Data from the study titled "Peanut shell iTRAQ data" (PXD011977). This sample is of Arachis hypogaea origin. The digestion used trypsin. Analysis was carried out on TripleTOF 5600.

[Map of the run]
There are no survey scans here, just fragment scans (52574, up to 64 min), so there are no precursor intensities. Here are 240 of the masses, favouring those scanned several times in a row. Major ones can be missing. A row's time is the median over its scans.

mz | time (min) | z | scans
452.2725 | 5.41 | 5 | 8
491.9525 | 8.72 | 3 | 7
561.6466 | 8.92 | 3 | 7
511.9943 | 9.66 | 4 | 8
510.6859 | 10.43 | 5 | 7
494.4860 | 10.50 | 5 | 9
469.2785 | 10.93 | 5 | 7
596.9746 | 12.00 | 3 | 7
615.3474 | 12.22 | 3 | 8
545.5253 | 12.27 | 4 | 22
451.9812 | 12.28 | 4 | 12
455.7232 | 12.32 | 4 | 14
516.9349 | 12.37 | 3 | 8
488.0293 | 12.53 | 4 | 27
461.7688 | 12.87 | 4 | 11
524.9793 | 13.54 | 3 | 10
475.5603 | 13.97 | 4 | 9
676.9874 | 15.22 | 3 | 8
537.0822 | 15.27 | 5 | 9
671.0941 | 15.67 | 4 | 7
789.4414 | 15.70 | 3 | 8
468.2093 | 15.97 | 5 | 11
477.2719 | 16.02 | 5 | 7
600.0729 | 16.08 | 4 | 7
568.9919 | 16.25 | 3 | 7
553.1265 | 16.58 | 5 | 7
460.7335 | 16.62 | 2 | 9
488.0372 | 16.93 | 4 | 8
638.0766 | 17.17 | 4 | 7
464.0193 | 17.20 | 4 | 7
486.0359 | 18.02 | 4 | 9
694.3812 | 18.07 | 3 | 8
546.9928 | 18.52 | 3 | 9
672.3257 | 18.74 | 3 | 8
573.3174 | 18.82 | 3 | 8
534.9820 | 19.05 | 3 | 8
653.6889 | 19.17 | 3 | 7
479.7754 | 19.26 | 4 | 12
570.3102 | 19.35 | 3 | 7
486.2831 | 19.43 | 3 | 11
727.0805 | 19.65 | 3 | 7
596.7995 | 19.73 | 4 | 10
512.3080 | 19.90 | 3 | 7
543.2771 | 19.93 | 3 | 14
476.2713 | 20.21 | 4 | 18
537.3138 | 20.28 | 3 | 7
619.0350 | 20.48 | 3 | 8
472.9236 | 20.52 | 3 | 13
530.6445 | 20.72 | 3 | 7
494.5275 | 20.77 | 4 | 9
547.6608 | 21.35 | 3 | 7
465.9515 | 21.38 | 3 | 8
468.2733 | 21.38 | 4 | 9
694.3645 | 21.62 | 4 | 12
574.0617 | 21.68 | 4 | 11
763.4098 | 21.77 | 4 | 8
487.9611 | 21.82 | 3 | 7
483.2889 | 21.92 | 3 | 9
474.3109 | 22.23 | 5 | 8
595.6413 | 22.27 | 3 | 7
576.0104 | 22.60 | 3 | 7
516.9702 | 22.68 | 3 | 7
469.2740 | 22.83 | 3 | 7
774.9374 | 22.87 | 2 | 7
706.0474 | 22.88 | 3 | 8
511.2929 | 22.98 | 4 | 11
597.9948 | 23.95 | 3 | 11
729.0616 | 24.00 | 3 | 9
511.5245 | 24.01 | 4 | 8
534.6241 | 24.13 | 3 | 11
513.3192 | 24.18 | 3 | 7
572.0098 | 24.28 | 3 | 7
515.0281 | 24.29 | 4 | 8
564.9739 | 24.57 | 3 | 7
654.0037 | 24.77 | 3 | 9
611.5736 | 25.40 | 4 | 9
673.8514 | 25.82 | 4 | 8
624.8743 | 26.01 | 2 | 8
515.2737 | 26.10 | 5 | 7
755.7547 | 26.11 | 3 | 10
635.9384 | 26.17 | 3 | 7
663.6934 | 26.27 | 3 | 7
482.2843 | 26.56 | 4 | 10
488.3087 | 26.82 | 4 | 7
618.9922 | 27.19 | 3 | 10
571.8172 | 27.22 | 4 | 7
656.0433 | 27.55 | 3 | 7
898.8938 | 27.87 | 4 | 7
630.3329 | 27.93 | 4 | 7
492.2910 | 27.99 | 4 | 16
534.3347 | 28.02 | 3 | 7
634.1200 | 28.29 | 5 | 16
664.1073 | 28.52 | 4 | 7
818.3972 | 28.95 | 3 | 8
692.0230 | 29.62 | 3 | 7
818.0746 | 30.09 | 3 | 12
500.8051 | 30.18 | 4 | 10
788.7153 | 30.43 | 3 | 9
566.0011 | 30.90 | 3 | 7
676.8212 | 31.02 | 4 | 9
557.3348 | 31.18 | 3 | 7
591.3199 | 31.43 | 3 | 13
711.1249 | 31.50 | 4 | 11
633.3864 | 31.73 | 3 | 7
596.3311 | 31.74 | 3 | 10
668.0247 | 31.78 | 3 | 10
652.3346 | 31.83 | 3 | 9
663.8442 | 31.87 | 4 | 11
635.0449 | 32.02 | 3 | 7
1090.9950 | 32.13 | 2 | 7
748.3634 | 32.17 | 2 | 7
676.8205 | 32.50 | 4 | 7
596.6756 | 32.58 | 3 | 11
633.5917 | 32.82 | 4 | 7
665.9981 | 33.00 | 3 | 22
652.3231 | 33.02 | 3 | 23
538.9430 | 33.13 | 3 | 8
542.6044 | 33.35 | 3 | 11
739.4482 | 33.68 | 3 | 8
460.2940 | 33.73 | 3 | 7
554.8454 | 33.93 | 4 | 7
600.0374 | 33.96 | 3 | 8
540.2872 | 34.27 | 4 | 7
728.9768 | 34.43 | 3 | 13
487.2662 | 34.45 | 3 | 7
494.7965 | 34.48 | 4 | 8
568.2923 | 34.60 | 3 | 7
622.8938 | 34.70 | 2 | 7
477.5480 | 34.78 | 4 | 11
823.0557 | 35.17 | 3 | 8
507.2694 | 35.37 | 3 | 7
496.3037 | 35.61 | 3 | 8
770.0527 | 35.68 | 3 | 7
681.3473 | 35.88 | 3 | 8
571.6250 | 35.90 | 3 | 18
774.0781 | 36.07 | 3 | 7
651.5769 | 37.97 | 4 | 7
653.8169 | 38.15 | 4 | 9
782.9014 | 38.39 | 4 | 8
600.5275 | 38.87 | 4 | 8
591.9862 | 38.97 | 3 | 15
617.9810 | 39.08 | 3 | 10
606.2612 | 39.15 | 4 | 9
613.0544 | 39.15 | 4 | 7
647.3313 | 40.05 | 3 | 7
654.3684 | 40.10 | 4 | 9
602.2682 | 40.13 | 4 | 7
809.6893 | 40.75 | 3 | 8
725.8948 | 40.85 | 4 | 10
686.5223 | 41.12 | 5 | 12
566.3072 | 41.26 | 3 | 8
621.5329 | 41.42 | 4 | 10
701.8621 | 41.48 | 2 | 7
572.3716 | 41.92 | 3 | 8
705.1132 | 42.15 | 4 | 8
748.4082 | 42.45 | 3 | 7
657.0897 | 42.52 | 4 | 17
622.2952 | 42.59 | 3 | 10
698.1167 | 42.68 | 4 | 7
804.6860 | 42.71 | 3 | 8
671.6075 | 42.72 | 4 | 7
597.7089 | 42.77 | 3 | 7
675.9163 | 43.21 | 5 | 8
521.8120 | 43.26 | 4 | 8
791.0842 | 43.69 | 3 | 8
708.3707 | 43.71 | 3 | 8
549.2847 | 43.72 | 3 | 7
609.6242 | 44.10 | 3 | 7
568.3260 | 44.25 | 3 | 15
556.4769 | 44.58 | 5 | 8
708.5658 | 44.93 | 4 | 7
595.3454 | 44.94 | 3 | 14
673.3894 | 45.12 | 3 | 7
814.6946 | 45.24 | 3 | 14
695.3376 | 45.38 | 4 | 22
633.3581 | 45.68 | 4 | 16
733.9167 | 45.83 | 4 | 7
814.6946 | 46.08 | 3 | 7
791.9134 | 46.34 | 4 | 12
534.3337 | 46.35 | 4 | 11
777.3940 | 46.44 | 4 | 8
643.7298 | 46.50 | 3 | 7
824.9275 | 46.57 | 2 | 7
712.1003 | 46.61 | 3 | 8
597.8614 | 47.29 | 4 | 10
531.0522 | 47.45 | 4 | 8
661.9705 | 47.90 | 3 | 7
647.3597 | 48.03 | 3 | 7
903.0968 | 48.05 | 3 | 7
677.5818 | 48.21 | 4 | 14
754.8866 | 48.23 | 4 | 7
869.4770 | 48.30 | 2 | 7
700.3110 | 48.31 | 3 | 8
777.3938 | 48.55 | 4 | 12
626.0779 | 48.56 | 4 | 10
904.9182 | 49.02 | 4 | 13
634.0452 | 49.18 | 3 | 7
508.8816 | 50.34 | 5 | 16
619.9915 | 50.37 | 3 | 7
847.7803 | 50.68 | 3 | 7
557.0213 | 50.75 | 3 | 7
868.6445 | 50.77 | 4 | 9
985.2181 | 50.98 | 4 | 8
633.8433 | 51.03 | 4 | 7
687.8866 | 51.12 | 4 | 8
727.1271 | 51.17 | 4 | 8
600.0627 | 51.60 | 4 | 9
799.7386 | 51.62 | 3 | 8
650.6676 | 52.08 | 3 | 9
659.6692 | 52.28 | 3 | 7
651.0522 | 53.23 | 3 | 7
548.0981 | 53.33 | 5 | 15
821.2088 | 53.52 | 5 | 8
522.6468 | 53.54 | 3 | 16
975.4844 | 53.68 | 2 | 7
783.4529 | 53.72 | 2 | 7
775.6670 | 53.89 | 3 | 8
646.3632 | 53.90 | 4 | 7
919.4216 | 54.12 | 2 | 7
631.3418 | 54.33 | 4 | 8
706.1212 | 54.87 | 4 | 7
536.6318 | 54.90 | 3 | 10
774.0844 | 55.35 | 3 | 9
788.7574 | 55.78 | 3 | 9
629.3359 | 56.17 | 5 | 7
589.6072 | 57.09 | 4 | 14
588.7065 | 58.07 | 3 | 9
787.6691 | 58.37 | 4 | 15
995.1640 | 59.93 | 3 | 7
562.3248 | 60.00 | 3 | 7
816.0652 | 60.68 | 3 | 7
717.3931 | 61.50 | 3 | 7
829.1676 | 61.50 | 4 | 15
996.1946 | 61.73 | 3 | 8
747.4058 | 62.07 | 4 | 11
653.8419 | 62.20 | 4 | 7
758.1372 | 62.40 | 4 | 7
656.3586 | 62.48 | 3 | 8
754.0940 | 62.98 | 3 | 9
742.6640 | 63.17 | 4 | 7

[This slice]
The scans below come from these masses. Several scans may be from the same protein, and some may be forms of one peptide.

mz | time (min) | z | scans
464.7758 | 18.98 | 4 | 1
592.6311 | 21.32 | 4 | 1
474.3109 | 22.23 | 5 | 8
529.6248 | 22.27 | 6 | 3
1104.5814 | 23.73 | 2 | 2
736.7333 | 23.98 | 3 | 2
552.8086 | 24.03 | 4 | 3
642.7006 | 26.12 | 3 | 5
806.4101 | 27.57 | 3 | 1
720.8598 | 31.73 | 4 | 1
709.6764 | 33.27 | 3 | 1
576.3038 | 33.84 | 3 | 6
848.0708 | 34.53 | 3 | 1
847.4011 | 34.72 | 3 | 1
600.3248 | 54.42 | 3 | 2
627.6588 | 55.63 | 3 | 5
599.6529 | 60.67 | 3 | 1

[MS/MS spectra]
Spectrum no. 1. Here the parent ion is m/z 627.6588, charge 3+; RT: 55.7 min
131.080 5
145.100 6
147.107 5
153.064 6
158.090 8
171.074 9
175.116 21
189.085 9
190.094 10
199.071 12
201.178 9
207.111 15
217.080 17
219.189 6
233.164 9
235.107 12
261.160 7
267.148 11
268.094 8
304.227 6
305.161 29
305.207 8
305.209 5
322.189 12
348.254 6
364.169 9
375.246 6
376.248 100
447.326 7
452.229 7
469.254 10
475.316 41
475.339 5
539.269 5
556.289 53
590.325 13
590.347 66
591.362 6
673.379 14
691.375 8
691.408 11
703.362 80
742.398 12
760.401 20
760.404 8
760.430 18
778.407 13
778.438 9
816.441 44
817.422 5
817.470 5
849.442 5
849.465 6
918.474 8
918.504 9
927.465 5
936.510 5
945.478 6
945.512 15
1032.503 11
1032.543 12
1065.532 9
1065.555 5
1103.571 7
Suggested sequence: (itraq8)-AVDTSASELFSFFR [very strong]
Peak assignments:
- 158.090: y1-NH3+
- 175.116: y1+
- 189.085: internal TS
- 199.071: internal DT-H2O
- 207.111: internal FS-CO
- 217.080: internal DT
- 233.164: internal LF-CO
- 235.107: internal FS
- 261.160: internal LF
- 305.161: y2-NH3+
- 322.189: y2+
- 348.254: a1+
- 376.248: b1+
- 447.326: a2+
- 452.229: y3-NH3+
- 469.254: y3+
- 475.316: b2+
- 539.269: y4-NH3+
- 556.289: y4+
- 590.347: b3+
- 673.379: b4-H2O+
- 703.362: y5+
- 760.404: b5-H2O+
- 778.438: b5+
- 816.441: y6+
- 849.465: b6+
- 918.474: b7-H2O+
- 927.465: y7-H2O+
- 936.510: b7+
- 945.478: y7+
- 1032.503: y8+
- 1065.532: b8+
- 1103.571: y9+

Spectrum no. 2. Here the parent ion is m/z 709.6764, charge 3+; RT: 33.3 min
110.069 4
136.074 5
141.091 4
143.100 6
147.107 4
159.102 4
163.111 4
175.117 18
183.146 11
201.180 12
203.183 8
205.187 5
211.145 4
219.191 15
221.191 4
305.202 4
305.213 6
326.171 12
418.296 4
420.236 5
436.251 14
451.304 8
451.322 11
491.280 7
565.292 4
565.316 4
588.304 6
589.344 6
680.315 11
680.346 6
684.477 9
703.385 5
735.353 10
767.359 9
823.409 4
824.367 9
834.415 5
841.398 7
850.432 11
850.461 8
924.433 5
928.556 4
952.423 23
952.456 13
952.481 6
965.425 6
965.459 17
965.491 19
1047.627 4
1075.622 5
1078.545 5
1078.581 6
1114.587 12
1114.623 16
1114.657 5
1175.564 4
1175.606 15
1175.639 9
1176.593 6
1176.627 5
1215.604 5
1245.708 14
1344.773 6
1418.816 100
Suggested sequence: (itraq8)-MEDSGQPIDFNSVLDR [very strong]
Peak assignments:
- 175.117: y1+
- 305.213: intact tag
- 326.171: internal PID
- 436.251: b1+
- 565.292: b2+
- 588.304: y10++
- 680.315: b3+
- 767.359: b4+
- 824.367: b5+
- 850.432: y7+
- 924.433: a6+
- 952.423: b6+
- 965.459: y8+
- 1078.545: y9+
- 1175.606: y10+

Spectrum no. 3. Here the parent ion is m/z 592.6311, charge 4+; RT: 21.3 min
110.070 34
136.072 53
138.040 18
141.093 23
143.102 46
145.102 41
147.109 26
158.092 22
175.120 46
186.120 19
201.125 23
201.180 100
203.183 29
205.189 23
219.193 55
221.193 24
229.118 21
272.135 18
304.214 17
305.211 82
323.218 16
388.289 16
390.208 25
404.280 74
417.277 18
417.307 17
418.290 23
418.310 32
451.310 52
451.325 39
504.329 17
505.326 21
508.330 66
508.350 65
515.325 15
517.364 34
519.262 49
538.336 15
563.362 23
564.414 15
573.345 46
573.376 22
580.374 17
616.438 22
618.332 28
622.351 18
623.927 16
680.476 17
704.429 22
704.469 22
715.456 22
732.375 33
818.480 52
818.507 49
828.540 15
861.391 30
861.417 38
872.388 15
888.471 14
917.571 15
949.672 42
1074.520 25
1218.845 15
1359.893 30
Suggested sequence: (itraq8)-VIK(itraq8)PTVLIGSSGVGK(itraq8) [very strong]
Peak assignments:
- 305.211: intact tag
- 404.280: b1+
- 451.325: y1+
- 508.330: y2+
- 517.364: b2+
- 623.927: b6++
- 680.476: b7++
- 917.571: y13-NH3++
- 949.672: b3+
- 1359.893: b7+

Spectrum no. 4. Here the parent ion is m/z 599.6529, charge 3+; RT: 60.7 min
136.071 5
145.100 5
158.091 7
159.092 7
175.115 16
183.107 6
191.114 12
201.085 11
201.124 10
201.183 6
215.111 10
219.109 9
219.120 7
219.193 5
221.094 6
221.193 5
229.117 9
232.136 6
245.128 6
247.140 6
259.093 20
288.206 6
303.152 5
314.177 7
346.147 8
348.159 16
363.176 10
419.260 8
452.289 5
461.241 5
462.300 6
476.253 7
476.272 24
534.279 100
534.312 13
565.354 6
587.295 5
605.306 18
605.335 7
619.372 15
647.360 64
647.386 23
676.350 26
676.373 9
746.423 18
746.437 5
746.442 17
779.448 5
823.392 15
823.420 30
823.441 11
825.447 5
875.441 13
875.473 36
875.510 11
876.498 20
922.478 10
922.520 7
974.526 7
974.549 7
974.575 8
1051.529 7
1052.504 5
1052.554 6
Suggested sequence: (itraq8)-GGN(deam)LVEVFAELMGR [very strong]
Peak assignments:
- 158.091: y1-NH3+
- 201.085: internal AE
- 201.124: internal N(deam)L-CO
- 215.111: y2-NH3+
- 229.117: internal N(deam)L
- 232.136: y2+
- 303.152: y5++
- 363.176: y3+
- 419.260: b2+
- 461.241: internal FAEL
- 476.272: y4+
- 534.279: b3+
- 587.295: y5-H2O+
- 605.306: y5+
- 619.372: a4+
- 647.360: b4+
- 676.350: y6+
- 746.437: b5+
- 823.420: y7+
- 875.473: b6+
- 922.478: y8+
- 974.549: b7+
- 1051.529: y9+

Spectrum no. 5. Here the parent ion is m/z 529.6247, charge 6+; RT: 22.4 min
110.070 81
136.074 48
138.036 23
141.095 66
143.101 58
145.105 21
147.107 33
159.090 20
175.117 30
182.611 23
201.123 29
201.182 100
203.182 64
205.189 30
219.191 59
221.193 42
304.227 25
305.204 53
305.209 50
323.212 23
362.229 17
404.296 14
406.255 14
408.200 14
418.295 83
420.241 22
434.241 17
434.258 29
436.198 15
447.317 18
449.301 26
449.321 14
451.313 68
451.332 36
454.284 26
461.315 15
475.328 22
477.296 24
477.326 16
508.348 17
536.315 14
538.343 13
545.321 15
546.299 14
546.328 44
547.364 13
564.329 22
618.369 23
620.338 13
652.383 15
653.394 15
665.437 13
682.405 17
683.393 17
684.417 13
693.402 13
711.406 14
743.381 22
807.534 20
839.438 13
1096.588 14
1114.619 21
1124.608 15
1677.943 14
Suggested sequence: (itraq8)-GSDLVFVTAGMGGGTGSGAAPVVARISK(itraq8) picked at isotope +2 [weak]
Peak assignments:
- 305.209: intact tag
- 362.229: b1+
- 451.313: y1+
- 538.343: y2+
- 1124.608: y22++

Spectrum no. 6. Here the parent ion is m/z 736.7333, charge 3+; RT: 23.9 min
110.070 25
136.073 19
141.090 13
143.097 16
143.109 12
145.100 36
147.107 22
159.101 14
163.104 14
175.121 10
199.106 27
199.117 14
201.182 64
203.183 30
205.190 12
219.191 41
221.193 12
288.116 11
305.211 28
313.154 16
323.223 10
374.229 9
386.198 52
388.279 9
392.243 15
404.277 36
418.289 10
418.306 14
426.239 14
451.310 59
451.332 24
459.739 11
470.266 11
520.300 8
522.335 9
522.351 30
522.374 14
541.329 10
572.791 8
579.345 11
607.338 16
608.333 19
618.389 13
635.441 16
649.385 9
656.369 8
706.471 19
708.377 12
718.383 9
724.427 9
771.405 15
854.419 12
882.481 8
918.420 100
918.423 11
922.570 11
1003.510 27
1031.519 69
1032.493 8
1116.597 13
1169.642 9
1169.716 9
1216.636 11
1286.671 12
Suggested sequence: (itraq8)-VHDDM(ox)LLAASEALAK(itraq8) [very strong]
Peak assignments:
- 110.070: H immonium
- 288.116: internal ASE
- 305.211: intact tag
- 386.198: b4++
- 404.277: b1+
- 451.310: y1+
- 522.351: y2+
- 608.333: b8++
- 635.441: y3+
- 656.369: b3+
- 706.471: y4+
- 771.405: b4+
- 918.423: b5+
- 1003.510: a6+
- 1031.519: b6+
- 1286.671: b9+

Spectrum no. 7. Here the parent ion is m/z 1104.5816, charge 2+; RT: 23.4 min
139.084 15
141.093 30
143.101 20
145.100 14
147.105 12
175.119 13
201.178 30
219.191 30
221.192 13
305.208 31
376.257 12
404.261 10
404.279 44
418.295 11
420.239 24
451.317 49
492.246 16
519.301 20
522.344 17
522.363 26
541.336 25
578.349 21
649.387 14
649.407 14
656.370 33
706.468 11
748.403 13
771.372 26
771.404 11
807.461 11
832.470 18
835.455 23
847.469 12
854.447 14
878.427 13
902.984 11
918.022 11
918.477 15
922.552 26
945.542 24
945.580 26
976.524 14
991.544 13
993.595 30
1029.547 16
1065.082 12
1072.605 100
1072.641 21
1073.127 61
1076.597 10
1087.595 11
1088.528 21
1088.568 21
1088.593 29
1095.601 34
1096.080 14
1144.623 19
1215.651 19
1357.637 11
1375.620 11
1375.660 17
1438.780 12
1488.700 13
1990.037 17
The same neutral mass as scan 6, at another charge and at about the same time. The peaks in common include that scan's b1+, b3+, b4+, y1+, y2+ and y4+.
Suggested sequence: (itraq8)-VHDDM(ox)LLAASEALAK(itraq8) [very strong]
Peak assignments:
- 404.279: b1+
- 451.317: y1+
- 522.363: y2+
- 541.336: b2+
- 656.370: b3+
- 706.468: y4+
- 771.404: b4+
- 902.984: y14++
- 922.552: y6+
- 993.595: y7+
- 1095.601: precursor-H2O++
- 1096.080: precursor-NH3++
- 1215.651: b8+

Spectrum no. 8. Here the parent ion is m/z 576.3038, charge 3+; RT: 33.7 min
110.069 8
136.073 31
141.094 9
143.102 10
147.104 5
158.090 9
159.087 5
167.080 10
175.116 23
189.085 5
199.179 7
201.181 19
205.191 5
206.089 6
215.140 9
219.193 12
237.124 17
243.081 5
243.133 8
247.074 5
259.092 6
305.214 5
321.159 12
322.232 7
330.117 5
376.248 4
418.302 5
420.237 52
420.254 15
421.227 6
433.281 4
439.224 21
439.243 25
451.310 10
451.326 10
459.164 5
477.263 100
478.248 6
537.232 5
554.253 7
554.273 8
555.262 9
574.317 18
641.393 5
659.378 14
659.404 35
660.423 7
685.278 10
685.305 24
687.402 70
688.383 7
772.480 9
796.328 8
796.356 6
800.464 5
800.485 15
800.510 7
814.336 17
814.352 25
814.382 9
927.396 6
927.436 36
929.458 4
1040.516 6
Suggested sequence: (itraq8)-N(deam)GPLILEMDTYR [weak]; alternatively (itraq8)-N(deam)GPIILEMDTYR [weak]
The sequence fits with Ile and with Leu.
Peak assignments, assuming the first:
- 136.073: Y immonium
- 158.090: y1-NH3+
- 175.116: y1+
- 215.140: internal LE-CO
- 243.133: internal LE
- 247.074: internal MD
- 305.214: intact tag
- 321.159: y2-NH3+
- 420.237: b1+
- 421.227: y3-H2O+
- 439.224: y3+
- 477.263: b2+
- 537.232: y4-NH3+
- 554.253: y4+
- 574.317: b3+
- 659.404: a4+
- 685.305: y5+
- 687.402: b4+
- 796.328: y6-H2O+
- 800.485: b5+
- 814.336: y6+
- 927.436: y7+
- 1040.516: y8+

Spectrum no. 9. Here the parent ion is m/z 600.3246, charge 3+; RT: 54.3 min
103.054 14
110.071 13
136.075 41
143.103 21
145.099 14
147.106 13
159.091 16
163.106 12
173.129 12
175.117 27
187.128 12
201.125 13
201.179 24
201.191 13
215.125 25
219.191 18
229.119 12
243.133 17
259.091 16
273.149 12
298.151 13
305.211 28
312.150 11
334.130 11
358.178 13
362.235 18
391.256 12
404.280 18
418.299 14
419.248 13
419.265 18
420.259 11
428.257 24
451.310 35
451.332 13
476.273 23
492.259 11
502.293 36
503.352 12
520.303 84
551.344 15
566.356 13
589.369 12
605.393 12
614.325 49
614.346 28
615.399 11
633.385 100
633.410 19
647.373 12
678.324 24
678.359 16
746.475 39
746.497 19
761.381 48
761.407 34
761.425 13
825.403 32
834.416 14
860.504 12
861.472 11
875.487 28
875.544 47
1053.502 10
Suggested sequence: (itraq8)-GGTLLEVFGELM(ox)GR [very strong]
Peak assignments:
- 175.117: y1+
- 305.211: intact tag
- 362.235: b1+
- 391.256: a2+
- 419.248: b2+
- 492.259: y4+
- 502.293: b3-H2O+
- 520.303: b3+
- 605.393: a4+
- 614.325: y6-CH4SO+
- 633.385: b4+
- 678.324: y6+
- 746.475: b5+
- 825.403: y7+
- 1053.502: y9+

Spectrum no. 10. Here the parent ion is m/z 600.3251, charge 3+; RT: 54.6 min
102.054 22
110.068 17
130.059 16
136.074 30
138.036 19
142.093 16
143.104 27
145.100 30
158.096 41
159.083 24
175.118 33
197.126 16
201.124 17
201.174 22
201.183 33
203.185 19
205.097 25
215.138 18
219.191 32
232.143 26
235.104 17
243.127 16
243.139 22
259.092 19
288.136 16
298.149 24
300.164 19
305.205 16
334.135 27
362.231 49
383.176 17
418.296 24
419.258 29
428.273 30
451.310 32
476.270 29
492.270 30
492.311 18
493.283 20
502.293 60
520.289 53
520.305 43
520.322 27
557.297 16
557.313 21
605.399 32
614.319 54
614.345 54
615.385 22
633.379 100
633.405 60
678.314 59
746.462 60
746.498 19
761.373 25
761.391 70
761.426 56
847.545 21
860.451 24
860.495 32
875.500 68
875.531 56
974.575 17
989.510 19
Same precursor as scan 9 and at about the same time. The peaks in common include scan 9's b1+, b2+, b3+, b4+, b5+, y1+ and y6+.
Suggested sequence: (itraq8)-GGTLLEVFGELM(ox)GR [very strong]
Peak assignments:
- 102.054: E immonium
- 175.118: y1+
- 232.143: y2+
- 334.135: internal FGE
- 362.231: b1+
- 419.258: b2+
- 492.311: a3+
- 502.293: b3-H2O+
- 520.305: b3+
- 557.297: y5-CH4SO+
- 614.319: y6-CH4SO+
- 615.385: b4-H2O+
- 633.379: b4+
- 678.314: y6+
- 746.462: b5+
- 761.391: y7-CH4SO+
- 860.451: y8-CH4SO+
- 875.500: b6+
- 974.575: b7+

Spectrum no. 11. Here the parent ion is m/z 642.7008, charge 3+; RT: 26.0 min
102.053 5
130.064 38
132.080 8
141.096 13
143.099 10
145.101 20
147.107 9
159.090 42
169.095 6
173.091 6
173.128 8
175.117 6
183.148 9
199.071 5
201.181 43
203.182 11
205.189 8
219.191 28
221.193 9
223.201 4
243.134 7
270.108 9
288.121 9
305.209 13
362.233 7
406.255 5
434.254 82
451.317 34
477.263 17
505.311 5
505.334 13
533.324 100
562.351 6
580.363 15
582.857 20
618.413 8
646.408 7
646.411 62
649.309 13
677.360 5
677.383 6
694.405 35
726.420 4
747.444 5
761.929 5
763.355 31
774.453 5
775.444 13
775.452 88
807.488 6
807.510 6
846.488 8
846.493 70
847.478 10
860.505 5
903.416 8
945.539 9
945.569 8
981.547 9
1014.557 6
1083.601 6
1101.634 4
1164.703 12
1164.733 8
Suggested sequence: (itraq8)-EVIEAVSSINEK(itraq8) [very strong]
Peak assignments:
- 406.255: a1+
- 434.254: b1+
- 451.317: y1+
- 505.334: a2+
- 533.324: b2+
- 562.351: y2-H2O+
- 580.363: y2+
- 618.413: a3+
- 646.408: b3+
- 677.383: y3-NH3+
- 694.405: y3+
- 775.452: b4+
- 807.488: y4+
- 846.488: b5+
- 981.547: y6+

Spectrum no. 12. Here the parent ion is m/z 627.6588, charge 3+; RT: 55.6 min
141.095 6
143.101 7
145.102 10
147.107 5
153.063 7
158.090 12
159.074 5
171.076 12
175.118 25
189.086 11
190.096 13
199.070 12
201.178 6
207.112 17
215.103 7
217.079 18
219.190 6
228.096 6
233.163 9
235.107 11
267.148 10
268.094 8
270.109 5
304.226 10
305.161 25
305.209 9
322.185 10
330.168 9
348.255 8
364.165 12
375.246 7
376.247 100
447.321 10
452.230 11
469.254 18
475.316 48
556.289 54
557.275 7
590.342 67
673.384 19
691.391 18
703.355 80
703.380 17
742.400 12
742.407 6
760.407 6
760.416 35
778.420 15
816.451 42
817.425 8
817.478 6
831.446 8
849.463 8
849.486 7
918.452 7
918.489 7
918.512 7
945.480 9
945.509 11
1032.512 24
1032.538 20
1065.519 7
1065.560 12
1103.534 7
The same precursor as scan 1 and at about the same time. Recurring here: that scan's y1+, y2+, y3+, y4+, y5+, y6+, y7+ and y8+.
Suggested sequence: (itraq8)-AVDTSASELFSFFR [very strong]
Peak assignments:
- 158.090: y1-NH3+
- 159.074: internal SA
- 171.076: internal TS-H2O
- 175.118: y1+
- 189.086: internal TS
- 199.070: internal DT-H2O
- 207.112: internal FS-CO
- 215.103: internal VD
- 217.079: internal DT
- 235.107: internal FS
- 305.161: y2-NH3+
- 305.209: intact tag
- 322.185: y2+
- 330.168: internal SEL
- 348.255: a1+
- 376.247: b1+
- 447.321: a2+
- 452.230: y3-NH3+
- 469.254: y3+
- 475.316: b2+
- 556.289: y4+
- 590.342: b3+
- 673.384: b4-H2O+
- 691.391: b4+
- 703.355: y5+
- 760.416: b5-H2O+
- 778.420: b5+
- 816.451: y6+
- 831.446: b6-H2O+
- 849.463: b6+
- 918.489: b7-H2O+
- 945.480: y7+
- 1032.512: y8+
- 1065.519: b8+
- 1103.534: y9+

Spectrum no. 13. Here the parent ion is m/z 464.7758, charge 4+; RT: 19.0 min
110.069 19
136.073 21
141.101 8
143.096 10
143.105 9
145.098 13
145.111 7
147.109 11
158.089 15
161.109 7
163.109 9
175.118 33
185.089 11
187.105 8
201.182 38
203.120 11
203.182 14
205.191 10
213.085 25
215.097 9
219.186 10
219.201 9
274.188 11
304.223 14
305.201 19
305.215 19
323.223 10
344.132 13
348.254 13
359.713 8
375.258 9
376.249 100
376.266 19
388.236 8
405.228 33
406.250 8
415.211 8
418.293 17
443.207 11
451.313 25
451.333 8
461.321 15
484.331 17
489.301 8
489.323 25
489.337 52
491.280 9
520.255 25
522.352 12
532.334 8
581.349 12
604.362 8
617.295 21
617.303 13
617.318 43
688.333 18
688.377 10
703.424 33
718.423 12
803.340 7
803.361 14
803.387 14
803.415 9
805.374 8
Suggested sequence: (itraq8)-LYHLQTPQSPIVR [strong]
Peak assignments:
- 110.069: H immonium
- 136.073: Y immonium
- 175.118: y1+
- 274.188: y2+
- 305.215: intact tag
- 359.713: b3++
- 418.293: b1+
- 484.331: y4+
- 581.349: b2+
- 718.423: b3+

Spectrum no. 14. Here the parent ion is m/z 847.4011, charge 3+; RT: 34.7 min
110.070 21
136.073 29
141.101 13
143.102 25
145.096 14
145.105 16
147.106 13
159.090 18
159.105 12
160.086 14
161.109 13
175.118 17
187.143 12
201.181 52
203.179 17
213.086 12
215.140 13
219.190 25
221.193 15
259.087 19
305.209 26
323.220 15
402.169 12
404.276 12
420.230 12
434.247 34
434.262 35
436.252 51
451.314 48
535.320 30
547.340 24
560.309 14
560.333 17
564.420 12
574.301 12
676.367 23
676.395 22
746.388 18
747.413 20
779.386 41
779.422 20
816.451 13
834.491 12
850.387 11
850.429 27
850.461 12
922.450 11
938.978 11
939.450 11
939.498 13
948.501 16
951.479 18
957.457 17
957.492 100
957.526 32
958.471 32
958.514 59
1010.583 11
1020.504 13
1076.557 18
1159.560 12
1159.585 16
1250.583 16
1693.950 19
Suggested sequence: (itraq8)-MVEDATSETLSDPNWGTNLR [very strong]
Peak assignments:
- 159.090: W immonium
- 175.118: y1+
- 305.209: intact tag
- 436.252: b1+
- 535.320: b2+
- 560.309: y5+
- 746.388: y6+
- 779.386: b4+
- 850.429: b5+
- 939.498: y8-H2O+
- 951.479: b6+
- 957.492: y8+
- 1020.504: b7-H2O+
- 1159.560: y10+
- 1250.583: b9-H2O+

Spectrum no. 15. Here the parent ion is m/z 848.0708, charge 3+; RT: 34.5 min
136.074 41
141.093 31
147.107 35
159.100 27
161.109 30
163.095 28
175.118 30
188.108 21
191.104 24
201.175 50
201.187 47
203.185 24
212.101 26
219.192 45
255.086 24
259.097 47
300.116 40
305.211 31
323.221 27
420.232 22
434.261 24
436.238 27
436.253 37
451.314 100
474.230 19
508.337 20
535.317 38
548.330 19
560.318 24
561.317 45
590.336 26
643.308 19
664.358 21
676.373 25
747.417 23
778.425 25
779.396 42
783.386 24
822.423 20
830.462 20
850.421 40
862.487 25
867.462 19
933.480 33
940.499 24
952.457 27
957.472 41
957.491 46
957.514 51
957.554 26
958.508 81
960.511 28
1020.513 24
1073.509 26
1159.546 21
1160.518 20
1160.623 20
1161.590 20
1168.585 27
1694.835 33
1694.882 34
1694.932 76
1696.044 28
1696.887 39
Suggested sequence: (itraq8)-MVEDATSETLSDPNWGTNLR picked at isotope +2 [strong]
Peak assignments:
- 175.118: y1+
- 305.211: intact tag
- 436.253: b1+
- 535.317: b2+
- 560.318: y5+
- 561.317: y5+ iso1
- 664.358: b3+
- 779.396: b4+
- 850.421: b5+
- 933.480: b6-H2O+
- 957.491: y8+
- 1020.513: b7-H2O+
- 1159.546: y10+

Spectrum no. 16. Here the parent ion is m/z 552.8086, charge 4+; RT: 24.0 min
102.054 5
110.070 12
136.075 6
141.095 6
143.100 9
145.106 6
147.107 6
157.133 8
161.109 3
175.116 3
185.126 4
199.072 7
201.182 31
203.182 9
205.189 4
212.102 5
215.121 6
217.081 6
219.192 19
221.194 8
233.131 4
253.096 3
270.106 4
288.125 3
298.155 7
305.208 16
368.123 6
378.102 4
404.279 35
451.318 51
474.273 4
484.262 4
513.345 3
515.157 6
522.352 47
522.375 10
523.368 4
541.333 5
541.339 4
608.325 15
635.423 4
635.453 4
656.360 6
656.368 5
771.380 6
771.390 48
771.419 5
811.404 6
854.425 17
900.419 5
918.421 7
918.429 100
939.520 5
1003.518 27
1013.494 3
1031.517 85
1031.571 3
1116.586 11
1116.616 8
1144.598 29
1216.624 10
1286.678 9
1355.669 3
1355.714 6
The same neutral mass as scan 6, at another charge and at about the same time. The peaks in common include that scan's b3+, b4+, b5+, b6+, b8++, b9+, y1+ and y2+.
Suggested sequence: (itraq8)-VHDDM(ox)LLAASEALAK(itraq8) [very strong]
Peak assignments:
- 102.054: E immonium
- 110.070: H immonium
- 157.133: internal LA-CO
- 185.126: internal LA
- 199.072: internal SE-H2O
- 217.081: internal SE
- 368.123: internal HDD
- 404.279: b1+
- 451.318: y1+
- 513.345: a2+
- 515.157: internal HDDM(ox)
- 522.352: y2+
- 541.339: b2+
- 608.325: b8++
- 656.368: b3+
- 771.390: b4+
- 854.425: b5-CH4SO+
- 900.419: b5-H2O+
- 918.429: b5+
- 1003.518: a6+
- 1013.494: b6-H2O+
- 1031.517: b6+
- 1144.598: b7+
- 1286.678: b9+
- 1355.714: b10-H2O+

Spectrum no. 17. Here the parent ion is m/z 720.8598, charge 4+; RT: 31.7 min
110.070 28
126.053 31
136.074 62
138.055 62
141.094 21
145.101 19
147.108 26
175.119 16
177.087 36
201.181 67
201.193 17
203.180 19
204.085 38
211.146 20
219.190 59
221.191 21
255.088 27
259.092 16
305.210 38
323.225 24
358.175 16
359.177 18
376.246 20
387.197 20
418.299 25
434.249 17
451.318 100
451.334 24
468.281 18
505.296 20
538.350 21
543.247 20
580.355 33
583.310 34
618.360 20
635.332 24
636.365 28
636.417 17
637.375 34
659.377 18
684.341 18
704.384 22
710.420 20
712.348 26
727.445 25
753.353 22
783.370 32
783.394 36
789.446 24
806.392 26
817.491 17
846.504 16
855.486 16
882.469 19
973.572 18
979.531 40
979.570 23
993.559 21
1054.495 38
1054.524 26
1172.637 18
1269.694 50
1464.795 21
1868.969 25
Suggested sequence: (itraq8)-YDEAVGDPSYPLPPGYQFEK(itraq8) [very strong]
Peak assignments:
- 136.074: Y immonium
- 451.318: y1+
- 468.281: b1+
- 580.355: y2+
- 583.310: b2+
- 635.332: y8++
- 684.341: a3+
- 710.420: y3-NH3+
- 712.348: b3+
- 727.445: y3+
- 783.394: b4+
- 855.486: y4+
- 882.469: b5+
- 1054.495: b7+
- 1172.637: y7+
- 1269.694: y8+

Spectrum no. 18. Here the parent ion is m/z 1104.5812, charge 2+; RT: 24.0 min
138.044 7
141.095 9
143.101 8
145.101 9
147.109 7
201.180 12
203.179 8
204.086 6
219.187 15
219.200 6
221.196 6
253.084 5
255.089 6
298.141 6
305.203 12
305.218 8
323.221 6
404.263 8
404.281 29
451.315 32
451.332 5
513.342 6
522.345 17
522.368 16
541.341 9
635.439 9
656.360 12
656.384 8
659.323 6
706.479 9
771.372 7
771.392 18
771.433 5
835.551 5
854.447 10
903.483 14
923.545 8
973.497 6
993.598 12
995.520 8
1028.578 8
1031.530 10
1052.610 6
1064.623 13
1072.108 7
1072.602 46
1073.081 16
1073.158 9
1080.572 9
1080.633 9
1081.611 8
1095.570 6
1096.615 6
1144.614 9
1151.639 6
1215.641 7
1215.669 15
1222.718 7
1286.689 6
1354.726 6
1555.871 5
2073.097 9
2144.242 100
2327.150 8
Same precursor as scan 7. Shared peaks include that scan's b1+, b2+, b3+, b4+, b8+, y1+, y4+ and y7+.
Suggested sequence: (itraq8)-VHDDM(ox)LLAASEALAK(itraq8) [very strong]
Peak assignments:
- 404.281: b1+
- 451.315: y1+
- 513.342: a2+
- 522.345: y2+
- 541.341: b2+
- 635.439: y3+
- 656.360: b3+
- 706.479: y4+
- 771.392: b4+
- 993.598: y7+
- 1031.530: b6+
- 1064.623: y8+
- 1144.614: b7+
- 1151.639: b8-CH4SO+
- 1215.641: b8+
- 1286.689: b9+

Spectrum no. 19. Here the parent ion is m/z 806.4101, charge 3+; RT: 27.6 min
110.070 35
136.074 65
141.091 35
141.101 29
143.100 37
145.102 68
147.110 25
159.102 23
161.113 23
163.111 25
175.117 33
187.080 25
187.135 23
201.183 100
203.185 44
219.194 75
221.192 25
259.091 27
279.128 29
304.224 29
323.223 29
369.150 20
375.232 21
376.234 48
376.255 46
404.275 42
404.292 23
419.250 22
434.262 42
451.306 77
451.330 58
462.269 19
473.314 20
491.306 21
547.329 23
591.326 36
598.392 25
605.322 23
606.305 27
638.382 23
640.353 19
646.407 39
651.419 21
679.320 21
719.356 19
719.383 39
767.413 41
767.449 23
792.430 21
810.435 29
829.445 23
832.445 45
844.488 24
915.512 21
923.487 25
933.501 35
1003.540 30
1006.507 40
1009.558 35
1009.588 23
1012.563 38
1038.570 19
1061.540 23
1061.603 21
Suggested sequence: (itraq8)-AYTTSIANTETQLQESSIR [very strong]
Peak assignments:
- 136.074: Y immonium
- 175.117: y1+
- 375.232: y3+
- 376.255: b1+
- 462.269: y4+
- 640.353: b3+
- 719.356: y6+
- 810.435: b5-H2O+
- 832.445: y7+
- 1012.563: b7+
- 1061.540: y9+

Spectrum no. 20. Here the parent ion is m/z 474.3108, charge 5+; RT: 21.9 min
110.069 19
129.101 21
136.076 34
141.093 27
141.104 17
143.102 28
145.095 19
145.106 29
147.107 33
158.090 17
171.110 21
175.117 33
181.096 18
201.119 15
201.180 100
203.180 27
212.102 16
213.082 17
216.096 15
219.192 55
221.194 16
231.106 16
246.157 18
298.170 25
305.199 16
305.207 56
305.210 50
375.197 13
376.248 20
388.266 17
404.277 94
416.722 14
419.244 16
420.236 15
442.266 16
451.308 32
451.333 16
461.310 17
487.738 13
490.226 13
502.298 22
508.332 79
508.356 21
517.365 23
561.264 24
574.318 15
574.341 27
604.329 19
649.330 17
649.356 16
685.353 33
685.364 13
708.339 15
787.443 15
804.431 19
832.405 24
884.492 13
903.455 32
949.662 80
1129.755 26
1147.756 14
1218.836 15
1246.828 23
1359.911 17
Same neutral mass as scan 3, at another charge. The peaks in common include that scan's b1+, b2+, b3+, b7+ and y2+.
Suggested sequence: (itraq8)-VIK(itraq8)PTVLIGSSGVGK(itraq8) [very strong]
Peak assignments:
- 246.157: y2-NH3++
- 305.210: intact tag
- 404.277: b1+
- 451.308: y1+
- 508.332: y2+
- 517.365: b2+
- 949.662: b3+
- 1129.755: b5-H2O+
- 1147.756: b5+
- 1218.836: a6+
- 1246.828: b6+
- 1359.911: b7+

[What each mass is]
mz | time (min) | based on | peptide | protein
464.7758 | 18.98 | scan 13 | (itraq8)-LYHLQTPQSPIVR | DNA-directed RNA polymerase subunit beta (A0A444XZA3)
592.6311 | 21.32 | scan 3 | (itraq8)-VIK(itraq8)PTVLIGSSGVGK(itraq8) | Malic enzyme (A0A445D2W2)
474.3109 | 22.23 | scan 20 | (itraq8)-VIK(itraq8)PTVLIGSSGVGK(itraq8) | Malic enzyme (A0A445D2W2)
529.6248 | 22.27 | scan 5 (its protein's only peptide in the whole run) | (itraq8)-GSDLVFVTAGMGGGTGSGAAPVVARISK(itraq8) picked at isotope +2 (uncertain) | Uncharacterized protein (A0A445EWS6), if the peptide is right (rests on one peptide)
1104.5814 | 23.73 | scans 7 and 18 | (itraq8)-VHDDM(ox)LLAASEALAK(itraq8) | Malic enzyme (A0A445D2W2)
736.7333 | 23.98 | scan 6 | (itraq8)-VHDDM(ox)LLAASEALAK(itraq8) | Malic enzyme (A0A445D2W2)
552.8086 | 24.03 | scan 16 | (itraq8)-VHDDM(ox)LLAASEALAK(itraq8) | Malic enzyme (A0A445D2W2)
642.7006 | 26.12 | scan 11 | (itraq8)-EVIEAVSSINEK(itraq8) | Malic enzyme (A0A445D2W2)
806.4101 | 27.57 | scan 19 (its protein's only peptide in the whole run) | (itraq8)-AYTTSIANTETQLQESSIR | Cytochrome b561 and DOMON domain-containing protein (A0A445AY01) (rests on one peptide)
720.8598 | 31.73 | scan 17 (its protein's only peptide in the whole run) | (itraq8)-YDEAVGDPSYPLPPGYQFEK(itraq8) | Rubredoxin-like domain-containing protein (A0A445CNV4) (rests on one peptide)
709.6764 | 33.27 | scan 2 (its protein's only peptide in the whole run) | (itraq8)-MEDSGQPIDFNSVLDR | DUF1421 domain-containing protein (A0A445A536) (rests on one peptide)
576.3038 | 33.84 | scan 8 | (itraq8)-N(deam)GPLILEMDTYR (I or L uncertain) | Pyruvate dehydrogenase E1 component subunit alpha (A0A444ZV61)
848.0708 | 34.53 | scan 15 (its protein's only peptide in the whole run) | (itraq8)-MVEDATSETLSDPNWGTNLR picked at isotope +2 | VHS domain-containing protein (A0A445CPP2) (rests on one peptide)
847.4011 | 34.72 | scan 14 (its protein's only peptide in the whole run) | (itraq8)-MVEDATSETLSDPNWGTNLR | VHS domain-containing protein (A0A445CPP2) (rests on one peptide)
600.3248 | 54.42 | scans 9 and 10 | (itraq8)-GGTLLEVFGELM(ox)GR | a variant or close relative of Pyruvate dehydrogenase E1 component subunit alpha (A0A444ZV61)
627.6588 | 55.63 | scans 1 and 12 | (itraq8)-AVDTSASELFSFFR | a variant or close relative of Pyruvate dehydrogenase E1 component subunit alpha (A0A444ZV61)
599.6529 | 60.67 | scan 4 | (itraq8)-GGN(deam)LVEVFAELMGR | Pyruvate dehydrogenase E1 component subunit alpha (A0A444ZV61)

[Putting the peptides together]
- Scans 1, 4, 8, 9, 10 and 12: 4 peptides of Pyruvate dehydrogenase E1 component subunit alpha (Ahy_A03g011010, A0A444ZV61) or of its close relatives.
- Scans 3, 6, 7, 11, 16, 18 and 20: 3 peptides of Malic enzyme (Ahy_A05g023259, A0A445D2W2). These scans cover residues 424-438, 443-454 and 526-540 of its 606 residues.